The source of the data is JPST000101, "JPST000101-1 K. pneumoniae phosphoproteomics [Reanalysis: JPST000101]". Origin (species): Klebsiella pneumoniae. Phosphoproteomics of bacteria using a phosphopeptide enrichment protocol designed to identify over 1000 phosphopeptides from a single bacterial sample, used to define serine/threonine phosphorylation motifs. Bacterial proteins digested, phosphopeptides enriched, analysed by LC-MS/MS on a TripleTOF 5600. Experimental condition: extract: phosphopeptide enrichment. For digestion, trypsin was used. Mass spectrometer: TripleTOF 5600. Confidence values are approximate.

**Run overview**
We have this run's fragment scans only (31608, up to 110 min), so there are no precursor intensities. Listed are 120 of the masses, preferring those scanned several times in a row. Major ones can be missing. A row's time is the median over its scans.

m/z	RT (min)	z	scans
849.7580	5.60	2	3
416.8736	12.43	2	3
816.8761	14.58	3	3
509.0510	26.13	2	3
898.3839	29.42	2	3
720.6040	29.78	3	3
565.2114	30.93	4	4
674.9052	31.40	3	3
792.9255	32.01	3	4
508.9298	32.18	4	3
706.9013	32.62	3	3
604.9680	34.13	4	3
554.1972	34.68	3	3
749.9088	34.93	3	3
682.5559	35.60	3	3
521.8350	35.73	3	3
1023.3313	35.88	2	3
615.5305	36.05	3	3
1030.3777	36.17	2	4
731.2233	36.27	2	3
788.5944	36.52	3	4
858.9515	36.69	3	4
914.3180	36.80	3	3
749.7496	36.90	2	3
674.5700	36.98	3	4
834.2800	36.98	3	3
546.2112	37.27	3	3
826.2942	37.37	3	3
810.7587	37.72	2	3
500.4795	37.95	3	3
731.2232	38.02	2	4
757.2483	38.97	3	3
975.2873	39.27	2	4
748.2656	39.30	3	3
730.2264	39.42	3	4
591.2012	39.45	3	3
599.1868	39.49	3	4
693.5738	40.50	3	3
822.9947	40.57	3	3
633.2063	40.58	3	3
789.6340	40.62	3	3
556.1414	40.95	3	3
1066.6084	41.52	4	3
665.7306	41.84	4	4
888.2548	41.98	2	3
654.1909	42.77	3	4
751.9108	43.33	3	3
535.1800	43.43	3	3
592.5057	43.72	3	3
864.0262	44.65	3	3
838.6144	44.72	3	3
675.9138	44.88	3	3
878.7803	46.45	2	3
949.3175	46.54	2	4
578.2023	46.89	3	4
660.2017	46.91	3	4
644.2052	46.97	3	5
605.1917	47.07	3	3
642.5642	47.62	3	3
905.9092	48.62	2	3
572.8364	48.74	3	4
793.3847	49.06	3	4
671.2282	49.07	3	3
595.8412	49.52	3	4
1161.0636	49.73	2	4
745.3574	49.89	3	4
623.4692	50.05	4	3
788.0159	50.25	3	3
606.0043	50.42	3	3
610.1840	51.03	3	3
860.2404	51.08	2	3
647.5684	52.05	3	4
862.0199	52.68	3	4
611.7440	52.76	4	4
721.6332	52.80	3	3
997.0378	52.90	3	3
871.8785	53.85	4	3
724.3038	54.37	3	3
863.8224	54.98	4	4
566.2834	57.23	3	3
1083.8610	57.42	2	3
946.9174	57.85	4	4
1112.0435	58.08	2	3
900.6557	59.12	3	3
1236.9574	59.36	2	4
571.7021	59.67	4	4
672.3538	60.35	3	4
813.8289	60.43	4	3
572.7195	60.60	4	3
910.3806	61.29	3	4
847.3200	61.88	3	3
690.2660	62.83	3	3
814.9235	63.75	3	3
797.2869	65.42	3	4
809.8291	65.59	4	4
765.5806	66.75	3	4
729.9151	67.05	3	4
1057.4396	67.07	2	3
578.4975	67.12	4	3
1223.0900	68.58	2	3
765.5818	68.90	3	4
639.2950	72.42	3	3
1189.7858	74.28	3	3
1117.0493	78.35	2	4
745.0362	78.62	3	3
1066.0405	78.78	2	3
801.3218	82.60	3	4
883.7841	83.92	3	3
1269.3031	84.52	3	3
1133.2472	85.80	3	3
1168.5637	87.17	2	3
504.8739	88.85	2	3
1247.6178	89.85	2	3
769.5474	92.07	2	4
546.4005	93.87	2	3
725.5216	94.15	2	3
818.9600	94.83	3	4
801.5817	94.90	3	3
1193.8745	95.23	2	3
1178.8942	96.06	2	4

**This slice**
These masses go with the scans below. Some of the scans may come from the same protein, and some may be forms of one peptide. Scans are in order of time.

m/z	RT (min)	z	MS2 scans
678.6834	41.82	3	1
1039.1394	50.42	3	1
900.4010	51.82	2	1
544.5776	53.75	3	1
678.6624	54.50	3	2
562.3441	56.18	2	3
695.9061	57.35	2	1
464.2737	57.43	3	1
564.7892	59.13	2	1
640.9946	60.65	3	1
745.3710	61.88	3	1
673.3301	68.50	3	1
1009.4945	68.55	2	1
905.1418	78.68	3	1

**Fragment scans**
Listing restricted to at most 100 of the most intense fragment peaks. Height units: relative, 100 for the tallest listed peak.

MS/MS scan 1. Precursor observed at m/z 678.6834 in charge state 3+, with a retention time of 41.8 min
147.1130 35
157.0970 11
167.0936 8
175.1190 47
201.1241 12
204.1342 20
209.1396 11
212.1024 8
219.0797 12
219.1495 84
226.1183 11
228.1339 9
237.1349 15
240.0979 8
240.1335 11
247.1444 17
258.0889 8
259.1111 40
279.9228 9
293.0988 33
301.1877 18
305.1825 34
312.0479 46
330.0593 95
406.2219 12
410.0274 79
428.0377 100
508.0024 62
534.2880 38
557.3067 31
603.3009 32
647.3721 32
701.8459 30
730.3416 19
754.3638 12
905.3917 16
Top hit: FVQEKPGAEC(cam)QLLGTATGK
How sure: 0.90
Protein: Membrane protein (KPZU09_46710, A0A8D6JP39)
Interpreted peaks: 147.1130 -> y1, 204.1342 -> y2, 219.1495 -> a2, 226.1183 -> PGA internal, 247.1444 -> b2, 305.1825 -> y3, 534.2880 -> y6, 647.3721 -> y7

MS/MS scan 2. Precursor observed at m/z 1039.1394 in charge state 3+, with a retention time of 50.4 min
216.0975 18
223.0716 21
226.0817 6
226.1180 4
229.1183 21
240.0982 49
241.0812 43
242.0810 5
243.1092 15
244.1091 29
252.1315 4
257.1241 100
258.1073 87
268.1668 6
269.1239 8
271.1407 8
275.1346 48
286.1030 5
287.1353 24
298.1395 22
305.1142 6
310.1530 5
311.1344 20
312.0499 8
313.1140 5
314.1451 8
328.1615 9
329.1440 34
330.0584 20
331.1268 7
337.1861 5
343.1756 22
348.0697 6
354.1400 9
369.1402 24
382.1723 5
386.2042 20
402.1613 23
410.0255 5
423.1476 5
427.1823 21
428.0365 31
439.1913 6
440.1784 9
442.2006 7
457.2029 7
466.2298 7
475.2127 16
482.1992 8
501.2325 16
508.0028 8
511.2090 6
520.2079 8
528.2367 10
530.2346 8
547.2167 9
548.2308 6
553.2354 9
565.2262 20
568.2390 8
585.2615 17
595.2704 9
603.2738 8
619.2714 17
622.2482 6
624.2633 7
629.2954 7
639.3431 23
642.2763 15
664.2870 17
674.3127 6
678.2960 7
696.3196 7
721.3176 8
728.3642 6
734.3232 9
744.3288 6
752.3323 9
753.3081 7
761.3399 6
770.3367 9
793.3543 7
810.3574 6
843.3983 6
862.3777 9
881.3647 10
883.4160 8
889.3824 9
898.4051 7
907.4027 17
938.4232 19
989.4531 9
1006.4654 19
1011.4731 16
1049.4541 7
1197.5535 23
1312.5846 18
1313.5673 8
Top hit: YDSGAAVGWVPAPAEETNQQQNQAQAEQQ
How sure: 0.90
Protein: Cell division protein FtsQ (ftsQ, A0A8D6EUL6)
Interpreted peaks: 216.0975 -> SGA internal, 257.1241 -> y2-18, 258.1073 -> y2-17, 268.1668 -> VPA internal, 271.1407 -> AQA internal, 275.1346 -> y2, 287.1353 -> SGAA internal, 298.1395 -> PAE internal, 311.1344 -> QAE-18 internal, 314.1451 -> NQA internal, 328.1615 -> QAQ internal, 329.1440 -> QAE internal, 331.1268 -> DSGA internal, 337.1861 -> PAPA internal, 343.1756 -> VGW internal, 423.1476 -> b4, 427.1823 -> PAEE internal, 457.2029 -> y4-18, 466.2298 -> PAPAE internal, 475.2127 -> y4, 547.2167 -> b6-18, 565.2262 -> b6, 585.2615 -> y5-18, 595.2704 -> PAPAEE internal, 603.2738 -> y5, 642.2763 -> PAEETN internal, 664.2870 -> b7, 674.3127 -> y6, 721.3176 -> b8, 889.3824 -> b9-18, 898.4051 -> y8-18, 907.4027 -> b9, 1006.4654 -> b10

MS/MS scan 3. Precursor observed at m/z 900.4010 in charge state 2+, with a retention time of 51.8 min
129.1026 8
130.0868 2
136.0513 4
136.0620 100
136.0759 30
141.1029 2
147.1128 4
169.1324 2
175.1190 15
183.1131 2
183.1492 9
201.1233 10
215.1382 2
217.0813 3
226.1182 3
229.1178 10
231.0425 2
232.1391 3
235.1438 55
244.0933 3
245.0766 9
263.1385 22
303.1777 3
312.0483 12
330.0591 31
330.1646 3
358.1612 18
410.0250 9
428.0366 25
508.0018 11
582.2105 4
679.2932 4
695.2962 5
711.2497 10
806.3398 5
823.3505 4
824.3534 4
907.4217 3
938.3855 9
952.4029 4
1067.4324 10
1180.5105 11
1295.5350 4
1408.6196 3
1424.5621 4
Top hit: YVIDELDQIC(gsh)QR
How sure: 0.90
Protein: UPF0325 protein KPN78578_01770 (KPN78578_01770, A6T4W7)
Interpreted peaks: 136.0759 -> immonium Y, 175.1190 -> y1, 235.1438 -> a2, 263.1385 -> b2, 303.1777 -> y2, 358.1612 -> IDE internal, 711.2497 -> y3, 824.3534 -> y4, 952.4029 -> y5, 1067.4324 -> y6, 1180.5105 -> y7, 1424.5621 -> y9

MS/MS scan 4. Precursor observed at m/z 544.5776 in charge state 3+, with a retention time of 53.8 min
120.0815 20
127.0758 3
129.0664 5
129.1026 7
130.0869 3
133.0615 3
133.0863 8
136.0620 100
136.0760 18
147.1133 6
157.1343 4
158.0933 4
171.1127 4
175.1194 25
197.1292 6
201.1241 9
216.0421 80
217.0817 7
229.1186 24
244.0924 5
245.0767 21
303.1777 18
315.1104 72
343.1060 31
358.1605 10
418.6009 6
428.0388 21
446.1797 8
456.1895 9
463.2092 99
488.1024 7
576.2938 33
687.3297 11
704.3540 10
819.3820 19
Top hit: Y(ph)VIDELDQIC(cam)QR
How sure: 0.99
Protein: UPF0325 protein KPN78578_01770 (KPN78578_01770, A6T4W7)
Interpreted peaks: 136.0760 -> immonium Y, 158.0933 -> y1-17, 175.1194 -> y1, 201.1241 -> ID-28 internal, 216.0421 -> a1, 217.0817 -> DE-28 internal, 229.1186 -> ID internal, 244.0924 -> DQ internal, 245.0767 -> DE internal, 303.1777 -> y2, 315.1104 -> a2, 343.1060 -> b2, 358.1605 -> IDE internal, 446.1797 -> y3-17, 456.1895 -> b3, 463.2092 -> y3, 576.2938 -> y4, 687.3297 -> y5-17, 704.3540 -> y5, 819.3820 -> y6

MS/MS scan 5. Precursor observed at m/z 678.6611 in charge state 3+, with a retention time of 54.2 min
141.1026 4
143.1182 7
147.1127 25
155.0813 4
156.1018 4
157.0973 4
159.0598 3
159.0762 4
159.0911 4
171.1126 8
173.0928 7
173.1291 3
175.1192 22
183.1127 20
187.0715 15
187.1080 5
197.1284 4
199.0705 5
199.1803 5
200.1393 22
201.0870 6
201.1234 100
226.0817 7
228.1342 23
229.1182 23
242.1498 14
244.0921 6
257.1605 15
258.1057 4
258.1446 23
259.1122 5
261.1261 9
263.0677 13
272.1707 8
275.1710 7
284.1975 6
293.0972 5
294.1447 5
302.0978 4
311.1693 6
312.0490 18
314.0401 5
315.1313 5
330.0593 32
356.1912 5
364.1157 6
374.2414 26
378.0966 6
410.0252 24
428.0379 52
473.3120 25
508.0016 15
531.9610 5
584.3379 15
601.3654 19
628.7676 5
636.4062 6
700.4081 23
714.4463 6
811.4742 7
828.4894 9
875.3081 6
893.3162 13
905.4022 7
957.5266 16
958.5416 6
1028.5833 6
Top hit: DLGEDM(ox)DTLAENLQVVQK
How sure: 0.99
Protein: Soluble cytochrome b562 (cybC, A0A377WSS2)
Interpreted peaks: 147.1127 -> y1, 201.1234 -> a2, 229.1182 -> b2, 257.1605 -> y2-18, 258.1446 -> a3, 275.1710 -> y2, 302.0978 -> GED internal, 315.1313 -> AEN internal, 356.1912 -> NLQ internal, 364.1157 -> M(ox)DT internal, 374.2414 -> y3, 378.0966 -> DM(ox)D internal, 473.3120 -> y4, 584.3379 -> y5-17, 601.3654 -> y5, 714.4463 -> y6, 811.4742 -> y7-17, 828.4894 -> y7, 875.3081 -> b8-18, 893.3162 -> b8, 957.5266 -> y8, 1028.5833 -> y9

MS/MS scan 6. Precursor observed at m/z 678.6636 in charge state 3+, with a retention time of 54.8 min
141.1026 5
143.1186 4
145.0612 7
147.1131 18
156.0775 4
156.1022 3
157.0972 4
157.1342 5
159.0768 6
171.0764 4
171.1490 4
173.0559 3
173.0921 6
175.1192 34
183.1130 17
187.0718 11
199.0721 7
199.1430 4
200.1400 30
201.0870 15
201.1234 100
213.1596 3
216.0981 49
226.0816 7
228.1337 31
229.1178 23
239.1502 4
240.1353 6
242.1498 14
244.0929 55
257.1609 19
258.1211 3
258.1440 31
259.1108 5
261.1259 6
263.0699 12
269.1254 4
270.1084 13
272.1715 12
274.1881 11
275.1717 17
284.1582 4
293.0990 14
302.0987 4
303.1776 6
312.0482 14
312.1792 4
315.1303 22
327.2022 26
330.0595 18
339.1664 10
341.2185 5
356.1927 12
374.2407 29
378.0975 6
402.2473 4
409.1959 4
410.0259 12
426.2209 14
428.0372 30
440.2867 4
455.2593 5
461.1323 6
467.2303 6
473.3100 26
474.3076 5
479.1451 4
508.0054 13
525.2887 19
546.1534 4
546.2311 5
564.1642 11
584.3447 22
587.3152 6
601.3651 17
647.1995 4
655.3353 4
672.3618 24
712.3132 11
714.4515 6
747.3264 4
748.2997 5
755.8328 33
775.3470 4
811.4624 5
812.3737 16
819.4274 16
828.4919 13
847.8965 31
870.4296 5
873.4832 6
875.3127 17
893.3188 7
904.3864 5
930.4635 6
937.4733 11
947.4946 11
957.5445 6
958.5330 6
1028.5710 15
The same precursor as scan 5. Shared peaks include scan 5's y2, y3, y4, y5, y6, y7, y8 and y9.
Top hit: DLGEDM(ox)DTLAENLQVVQK
How sure: 0.99
Protein: Soluble cytochrome b562 (cybC, A0A377WSS2)
Interpreted peaks: 147.1131 -> y1, 201.1234 -> a2, 229.1178 -> b2, 257.1609 -> y2-18, 258.1440 -> a3, 275.1717 -> y2, 302.0987 -> GED internal, 315.1303 -> AEN internal, 327.2022 -> QVV internal, 341.2185 -> LQV internal, 356.1927 -> NLQ internal, 374.2407 -> y3, 378.0975 -> DM(ox)D internal, 440.2867 -> LQVV internal, 455.2593 -> NLQV internal, 473.3100 -> y4, 479.1451 -> DM(ox)DT internal, 584.3447 -> y5-17, 601.3651 -> y5, 714.4515 -> y6, 811.4624 -> y7-17, 828.4919 -> y7, 875.3127 -> b8-18, 893.3188 -> b8, 957.5445 -> y8, 1028.5710 -> y9

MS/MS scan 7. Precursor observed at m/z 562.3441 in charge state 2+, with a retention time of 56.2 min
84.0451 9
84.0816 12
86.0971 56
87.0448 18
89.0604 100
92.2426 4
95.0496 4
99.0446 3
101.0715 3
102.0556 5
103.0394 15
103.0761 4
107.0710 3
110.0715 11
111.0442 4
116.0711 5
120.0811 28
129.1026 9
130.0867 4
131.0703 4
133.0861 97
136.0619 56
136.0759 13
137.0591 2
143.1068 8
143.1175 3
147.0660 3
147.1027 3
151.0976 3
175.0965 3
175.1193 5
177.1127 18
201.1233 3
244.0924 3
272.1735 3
Top hit: no peptide assigned

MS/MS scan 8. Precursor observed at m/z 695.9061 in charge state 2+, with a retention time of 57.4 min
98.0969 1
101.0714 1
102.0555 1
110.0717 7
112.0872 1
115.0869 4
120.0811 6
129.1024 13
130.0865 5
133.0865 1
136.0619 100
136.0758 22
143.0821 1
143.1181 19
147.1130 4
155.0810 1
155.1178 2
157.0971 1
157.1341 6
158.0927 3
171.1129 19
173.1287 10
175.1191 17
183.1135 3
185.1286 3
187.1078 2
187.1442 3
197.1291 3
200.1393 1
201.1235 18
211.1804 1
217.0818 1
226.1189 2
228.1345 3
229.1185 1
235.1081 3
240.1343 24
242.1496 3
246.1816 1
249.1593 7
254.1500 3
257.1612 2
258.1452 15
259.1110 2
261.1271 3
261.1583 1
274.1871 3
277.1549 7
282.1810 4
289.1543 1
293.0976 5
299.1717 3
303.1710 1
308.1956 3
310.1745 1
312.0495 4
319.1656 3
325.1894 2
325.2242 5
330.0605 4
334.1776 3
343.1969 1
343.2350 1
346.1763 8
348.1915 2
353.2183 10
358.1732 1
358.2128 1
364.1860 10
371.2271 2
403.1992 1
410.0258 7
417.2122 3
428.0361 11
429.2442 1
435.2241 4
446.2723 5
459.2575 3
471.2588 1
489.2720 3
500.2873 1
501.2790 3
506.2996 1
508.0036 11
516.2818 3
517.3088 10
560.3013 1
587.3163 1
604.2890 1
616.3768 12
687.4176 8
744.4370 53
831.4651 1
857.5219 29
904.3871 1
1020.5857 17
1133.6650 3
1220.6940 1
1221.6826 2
Top hit: AVSLYLGAVAATVR
How sure: 0.99
Protein: Small ribosomal subunit protein uS2 (rpsB, A6T4X1)
Interpreted peaks: 112.0872 -> immonium R-17, 115.0869 -> AA-28 internal, 136.0758 -> immonium Y, 143.0821 -> AA internal, 143.1181 -> a2, 158.0927 -> y1-17, 171.1129 -> b2, 173.1287 -> SL-28 internal, 175.1191 -> y1, 183.1135 -> SL-18 internal, 187.1078 -> VS internal, 201.1235 -> SL internal, 228.1345 -> GAV internal, 240.1343 -> b3-18, 242.1496 -> LGA internal, 249.1593 -> LY-28 internal, 257.1612 -> y2-17, 258.1452 -> b3, 274.1871 -> y2, 277.1549 -> LY internal, 299.1717 -> GAVA internal, 334.1776 -> YLG internal, 343.1969 -> VAAT internal, 343.2350 -> a4, 346.1763 -> SLY-18 internal, 353.2183 -> b4-18, 358.2128 -> y3-17, 364.1860 -> SLY internal, 371.2271 -> b4, 429.2442 -> y4-17, 446.2723 -> y4, 500.2873 -> y5-17, 516.2818 -> b5-18, 517.3088 -> y5, 616.3768 -> y6, 687.4176 -> y7, 744.4370 -> y8, 857.5219 -> y9, 1020.5857 -> y10, 1133.6650 -> y11, 1220.6940 -> y12

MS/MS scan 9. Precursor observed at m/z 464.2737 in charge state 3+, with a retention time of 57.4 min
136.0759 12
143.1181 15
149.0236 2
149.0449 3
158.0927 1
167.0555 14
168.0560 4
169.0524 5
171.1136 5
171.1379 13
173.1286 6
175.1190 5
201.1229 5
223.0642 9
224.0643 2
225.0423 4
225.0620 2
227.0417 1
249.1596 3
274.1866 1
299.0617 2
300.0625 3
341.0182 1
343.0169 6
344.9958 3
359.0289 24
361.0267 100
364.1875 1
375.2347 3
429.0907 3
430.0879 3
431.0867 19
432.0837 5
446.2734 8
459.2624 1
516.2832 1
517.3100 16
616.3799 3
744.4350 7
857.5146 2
Same neutral mass as scan 8, at another charge and at about the same time. Recurring here: scan 8's b2, y1, y2, y4, y5, y6, y8 and y9.
Top hit: AVSLYLGAVAATVR
How sure: 0.99
Protein: Small ribosomal subunit protein uS2 (rpsB, A6T4X1)
Interpreted peaks: 136.0759 -> immonium Y, 143.1181 -> a2, 158.0927 -> y1-17, 171.1136 -> b2, 175.1190 -> y1, 274.1866 -> y2, 364.1875 -> SLY internal, 375.2347 -> y3, 446.2734 -> y4, 516.2832 -> b5-18, 517.3100 -> y5, 616.3799 -> y6, 744.4350 -> y8, 857.5146 -> y9

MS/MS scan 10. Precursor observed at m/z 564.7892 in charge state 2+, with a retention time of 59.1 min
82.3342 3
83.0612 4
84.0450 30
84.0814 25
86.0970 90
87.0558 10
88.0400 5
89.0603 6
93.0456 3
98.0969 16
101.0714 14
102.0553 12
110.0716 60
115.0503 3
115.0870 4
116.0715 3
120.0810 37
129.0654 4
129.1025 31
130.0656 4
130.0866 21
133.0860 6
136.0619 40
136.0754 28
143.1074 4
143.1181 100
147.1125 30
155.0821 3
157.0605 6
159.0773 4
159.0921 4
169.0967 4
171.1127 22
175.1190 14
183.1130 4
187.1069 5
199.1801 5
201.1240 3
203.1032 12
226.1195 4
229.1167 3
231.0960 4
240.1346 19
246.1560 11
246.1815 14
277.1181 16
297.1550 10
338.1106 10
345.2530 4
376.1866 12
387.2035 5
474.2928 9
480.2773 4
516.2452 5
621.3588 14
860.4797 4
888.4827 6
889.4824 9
Top hit: AVS(ph)GLFEVVK
How sure: 0.99
Protein: oligopeptidase A (prlC, A0A377YUV0)
Interpreted peaks: 84.0450 -> immonium E-18, 84.0814 -> immonium K-17, 86.0970 -> immonium L/I, 102.0553 -> immonium E, 120.0810 -> immonium F, 129.1025 -> y1-18, 130.0866 -> y1-17, 143.1181 -> a2, 147.1125 -> y1, 171.1127 -> b2, 201.1240 -> EV-28 internal, 229.1167 -> EV internal, 240.1346 -> b3-98, 246.1815 -> y2, 277.1181 -> FE internal, 297.1550 -> b4-98, 338.1106 -> b3, 345.2530 -> y3, 376.1866 -> FEV internal, 474.2928 -> y4, 480.2773 -> y9-98^2+, 621.3588 -> y5, 860.4797 -> y8-98

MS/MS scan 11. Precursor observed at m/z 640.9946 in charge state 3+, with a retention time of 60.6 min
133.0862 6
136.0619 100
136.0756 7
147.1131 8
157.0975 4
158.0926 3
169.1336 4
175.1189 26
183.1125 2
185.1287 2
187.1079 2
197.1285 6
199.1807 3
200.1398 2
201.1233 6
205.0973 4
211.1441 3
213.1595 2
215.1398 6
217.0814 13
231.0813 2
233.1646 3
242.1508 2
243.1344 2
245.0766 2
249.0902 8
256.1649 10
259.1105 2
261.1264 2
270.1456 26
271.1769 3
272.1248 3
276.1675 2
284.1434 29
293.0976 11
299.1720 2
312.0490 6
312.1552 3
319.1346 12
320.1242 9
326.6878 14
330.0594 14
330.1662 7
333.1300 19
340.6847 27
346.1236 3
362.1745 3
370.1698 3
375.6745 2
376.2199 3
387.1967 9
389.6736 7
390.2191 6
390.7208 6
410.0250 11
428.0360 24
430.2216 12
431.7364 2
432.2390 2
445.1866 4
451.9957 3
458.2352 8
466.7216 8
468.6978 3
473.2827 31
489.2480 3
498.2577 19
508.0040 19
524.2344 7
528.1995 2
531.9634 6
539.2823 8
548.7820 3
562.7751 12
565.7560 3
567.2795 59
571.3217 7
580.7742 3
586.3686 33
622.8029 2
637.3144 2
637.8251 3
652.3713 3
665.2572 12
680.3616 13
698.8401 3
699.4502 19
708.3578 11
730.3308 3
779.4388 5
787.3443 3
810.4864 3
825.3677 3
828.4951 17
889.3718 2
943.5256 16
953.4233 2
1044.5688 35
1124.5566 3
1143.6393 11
Top hit: S(ph)RGFHLVTDEILGQIR
How sure: 0.99
Protein: YjbQ family protein (IE987_03335, A0A927DLG1)
Interpreted peaks: 158.0926 -> y1-17, 175.1189 -> y1, 183.1125 -> VT-18 internal, 201.1233 -> VT internal, 205.0973 -> GF internal, 213.1595 -> LV internal, 215.1398 -> EI-28 internal, 217.0814 -> TD internal, 242.1508 -> QI internal, 243.1344 -> EI internal, 245.0766 -> DE internal, 271.1769 -> y2-17, 284.1434 -> b5-98^2+, 299.1720 -> LGQ internal, 333.1300 -> b5^2+, 340.6847 -> b6-98^2+, 346.1236 -> TDE internal, 389.6736 -> b6^2+, 390.2191 -> b7-98^2+, 430.2216 -> b4-98, 473.2827 -> y4, 498.2577 -> b9-98^2+, 528.1995 -> b4, 562.7751 -> b10-98^2+, 567.2795 -> b5-98, 586.3686 -> y5, 665.2572 -> b5, 680.3616 -> b6-98, 699.4502 -> y6, 779.4388 -> b7-98, 810.4864 -> y7-18, 828.4951 -> y7, 943.5256 -> y8, 1044.5688 -> y9, 1124.5566 -> b10-98, 1143.6393 -> y10

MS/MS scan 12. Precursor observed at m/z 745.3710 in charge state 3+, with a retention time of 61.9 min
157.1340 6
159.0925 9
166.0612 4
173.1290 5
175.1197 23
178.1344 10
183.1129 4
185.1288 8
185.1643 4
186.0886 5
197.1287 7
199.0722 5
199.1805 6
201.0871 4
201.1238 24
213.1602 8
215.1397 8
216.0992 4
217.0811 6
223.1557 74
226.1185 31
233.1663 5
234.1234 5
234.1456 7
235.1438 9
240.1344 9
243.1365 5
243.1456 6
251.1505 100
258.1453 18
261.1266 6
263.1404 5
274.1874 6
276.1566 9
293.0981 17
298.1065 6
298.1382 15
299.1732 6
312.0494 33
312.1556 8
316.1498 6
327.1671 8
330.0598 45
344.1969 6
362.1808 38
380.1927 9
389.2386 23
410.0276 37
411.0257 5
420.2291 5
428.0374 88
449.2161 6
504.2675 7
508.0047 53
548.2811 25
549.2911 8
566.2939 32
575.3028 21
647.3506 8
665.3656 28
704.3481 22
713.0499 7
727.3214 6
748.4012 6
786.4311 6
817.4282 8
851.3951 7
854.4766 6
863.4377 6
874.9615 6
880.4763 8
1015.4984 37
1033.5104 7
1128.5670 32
Top hit: HLESVVTNKIS(ph)EIEADLEK
How sure: 0.95
Protein: UPF0325 protein KPN78578_01770 (KPN78578_01770, A6T4W7)
Interpreted peaks: 173.1290 -> VT-28 internal, 183.1129 -> VT-18 internal, 199.0722 -> ES-18 internal, 201.0871 -> EA internal, 201.1238 -> VT internal, 215.1397 -> LE-28 internal, 216.0992 -> TN internal, 217.0811 -> ES internal, 223.1557 -> a2, 243.1365 -> LE internal, 243.1456 -> NK internal, 251.1505 -> b2, 258.1453 -> y2-18, 276.1566 -> y2, 298.1382 -> ESV-18 internal, 316.1498 -> ESV internal, 362.1808 -> b3-18, 380.1927 -> b3, 389.2386 -> y3, 449.2161 -> b4-18, 504.2675 -> y4, 548.2811 -> b5-18, 566.2939 -> b5, 575.3028 -> y5, 647.3506 -> b6-18, 665.3656 -> b6, 704.3481 -> y6, 748.4012 -> b7-18, 817.4282 -> y7, 863.4377 -> b8-17, 1015.4984 -> y9-98, 1128.5670 -> y10-98

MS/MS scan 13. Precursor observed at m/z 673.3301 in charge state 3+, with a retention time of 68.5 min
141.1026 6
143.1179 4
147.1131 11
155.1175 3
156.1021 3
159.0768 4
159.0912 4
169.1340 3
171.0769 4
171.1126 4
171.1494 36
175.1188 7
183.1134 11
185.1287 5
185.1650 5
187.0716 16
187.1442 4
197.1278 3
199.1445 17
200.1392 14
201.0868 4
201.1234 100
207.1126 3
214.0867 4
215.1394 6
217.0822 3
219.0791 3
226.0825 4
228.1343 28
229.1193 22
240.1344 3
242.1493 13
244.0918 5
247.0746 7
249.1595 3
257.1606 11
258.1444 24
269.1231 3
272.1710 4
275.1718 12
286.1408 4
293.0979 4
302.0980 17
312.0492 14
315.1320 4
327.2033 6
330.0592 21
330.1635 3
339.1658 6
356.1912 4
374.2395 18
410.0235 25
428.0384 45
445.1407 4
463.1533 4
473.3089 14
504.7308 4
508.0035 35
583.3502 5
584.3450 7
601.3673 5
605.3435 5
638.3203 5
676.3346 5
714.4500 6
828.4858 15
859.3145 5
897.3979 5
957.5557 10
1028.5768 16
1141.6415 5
Against scan 5, the neutral mass is about 15.99 Da lighter. Shared peaks include scan 5's y1, y2, y3, y4, y5, y6, y7 and y9.
Top hit: DLGEDMDTLAENLQVVQK
How sure: 0.99
Protein: Soluble cytochrome b562 (cybC, A0A377WSS2)
Interpreted peaks: 147.1131 -> y1, 201.1234 -> a2, 229.1193 -> b2, 257.1606 -> y2-18, 258.1444 -> a3, 275.1718 -> y2, 286.1408 -> b3, 302.0980 -> GED internal, 315.1320 -> AEN internal, 327.2033 -> QVV internal, 330.1635 -> DTL internal, 356.1912 -> NLQ internal, 374.2395 -> y3, 463.1533 -> DMDT internal, 473.3089 -> y4, 584.3450 -> y5-17, 601.3673 -> y5, 714.4500 -> y6, 828.4858 -> y7, 859.3145 -> b8-18, 1028.5768 -> y9

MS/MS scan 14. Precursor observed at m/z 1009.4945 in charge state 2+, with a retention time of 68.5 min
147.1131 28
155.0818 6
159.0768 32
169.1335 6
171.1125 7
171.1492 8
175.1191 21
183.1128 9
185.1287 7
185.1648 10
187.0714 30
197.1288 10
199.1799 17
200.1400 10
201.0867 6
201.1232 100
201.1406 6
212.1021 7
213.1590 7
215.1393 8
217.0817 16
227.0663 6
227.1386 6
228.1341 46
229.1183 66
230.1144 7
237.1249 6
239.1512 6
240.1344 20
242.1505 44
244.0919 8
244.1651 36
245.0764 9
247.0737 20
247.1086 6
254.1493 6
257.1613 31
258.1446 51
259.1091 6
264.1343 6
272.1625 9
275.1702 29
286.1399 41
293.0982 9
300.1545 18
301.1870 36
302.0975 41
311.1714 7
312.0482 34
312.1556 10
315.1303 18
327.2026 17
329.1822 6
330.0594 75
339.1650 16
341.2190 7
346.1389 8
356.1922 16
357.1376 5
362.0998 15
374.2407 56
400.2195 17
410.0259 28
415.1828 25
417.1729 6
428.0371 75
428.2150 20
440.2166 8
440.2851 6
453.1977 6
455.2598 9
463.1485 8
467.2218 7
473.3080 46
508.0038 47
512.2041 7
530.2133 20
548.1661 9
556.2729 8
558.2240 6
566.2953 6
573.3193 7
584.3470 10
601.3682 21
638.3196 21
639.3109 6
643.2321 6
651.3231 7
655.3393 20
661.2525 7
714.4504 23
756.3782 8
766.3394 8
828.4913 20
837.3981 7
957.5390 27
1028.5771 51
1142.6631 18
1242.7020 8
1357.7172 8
Same neutral mass as scan 13, at another charge and at about the same time. Recurring here: that scan's y1, y2, y3, y4, y5, y6, y7 and y9.
Top hit: DLGEDMDTLAENLQVVQK
How sure: 0.99
Protein: Soluble cytochrome b562 (cybC, A0A377WSS2)
Interpreted peaks: 147.1131 -> y1, 201.1232 -> a2, 229.1183 -> b2, 257.1613 -> y2-18, 258.1446 -> a3, 275.1702 -> y2, 286.1399 -> b3, 300.1545 -> LGE internal, 302.0975 -> GED internal, 315.1303 -> AEN internal, 327.2026 -> QVV internal, 341.2190 -> LQV internal, 356.1922 -> NLQ internal, 362.0998 -> DMD internal, 374.2407 -> y3, 415.1828 -> b4, 428.2150 -> LAEN internal, 440.2851 -> LQVV internal, 455.2598 -> NLQV internal, 463.1485 -> DMDT internal, 473.3080 -> y4, 512.2041 -> b5-18, 530.2133 -> b5, 584.3470 -> y5-17, 601.3682 -> y5, 643.2321 -> b6-18, 661.2525 -> b6, 714.4504 -> y6, 828.4913 -> y7, 957.5390 -> y8, 1028.5771 -> y9, 1242.7020 -> y11

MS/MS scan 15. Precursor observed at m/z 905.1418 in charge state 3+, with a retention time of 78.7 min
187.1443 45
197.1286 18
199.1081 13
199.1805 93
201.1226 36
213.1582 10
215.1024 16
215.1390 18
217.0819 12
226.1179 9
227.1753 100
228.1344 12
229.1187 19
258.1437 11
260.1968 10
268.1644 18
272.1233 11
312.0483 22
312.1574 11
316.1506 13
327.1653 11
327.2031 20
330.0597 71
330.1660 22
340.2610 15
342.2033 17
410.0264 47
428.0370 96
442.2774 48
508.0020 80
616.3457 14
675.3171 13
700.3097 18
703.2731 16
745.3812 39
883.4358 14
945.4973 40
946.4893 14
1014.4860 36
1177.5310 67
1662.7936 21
Top hit: LLILDVDGVLSDGLIYMGNHGEELK
How sure: 0.90
Protein: 3-deoxy-D-manno-octulosonate 8-phosphate phosphatase KdsC (kdsD, A0A4P0YGW8)
Interpreted peaks: 199.1805 -> a2, 227.1753 -> b2, 260.1968 -> y2, 272.1233 -> VDG internal, 316.1506 -> LSD internal, 340.2610 -> b3, 342.2033 -> ILD internal, 883.4358 -> y8, 1014.4860 -> y9, 1177.5310 -> y10, 1662.7936 -> y15

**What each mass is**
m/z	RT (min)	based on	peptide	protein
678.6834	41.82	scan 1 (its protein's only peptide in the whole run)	FVQEKPGAEC(cam)QLLGTATGK	Membrane protein (A0A8D6JP39) (rests on one peptide)
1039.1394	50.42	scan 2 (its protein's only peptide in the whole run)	YDSGAAVGWVPAPAEETNQQQNQAQAEQQ	ftsQ (rests on one peptide)
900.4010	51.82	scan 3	YVIDELDQIC(gsh)QR	KPN78578_01770
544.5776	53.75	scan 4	Y(ph)VIDELDQIC(cam)QR	KPN78578_01770
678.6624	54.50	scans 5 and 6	DLGEDM(ox)DTLAENLQVVQK	cybC
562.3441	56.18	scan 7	unknown	-
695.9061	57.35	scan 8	AVSLYLGAVAATVR	rpsB
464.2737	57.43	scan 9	AVSLYLGAVAATVR	rpsB
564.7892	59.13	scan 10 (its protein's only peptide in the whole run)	AVS(ph)GLFEVVK	prlC (rests on one peptide)
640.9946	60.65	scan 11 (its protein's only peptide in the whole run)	S(ph)RGFHLVTDEILGQIR	YjbQ family protein (A0A927DLG1) (rests on one peptide)
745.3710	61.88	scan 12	HLESVVTNKIS(ph)EIEADLEK	KPN78578_01770
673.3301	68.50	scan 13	DLGEDMDTLAENLQVVQK	cybC
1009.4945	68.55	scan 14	DLGEDMDTLAENLQVVQK	cybC
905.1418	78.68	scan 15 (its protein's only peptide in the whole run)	LLILDVDGVLSDGLIYMGNHGEELK	kdsD (rests on one peptide)

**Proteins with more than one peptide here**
- Scans 3, 4 and 12: 2 peptides of UPF0325 protein KPN78578_01770 (KPN78578_01770, A6T4W7). These scans cover residues 78-89 and 106-124 of its 128 residues.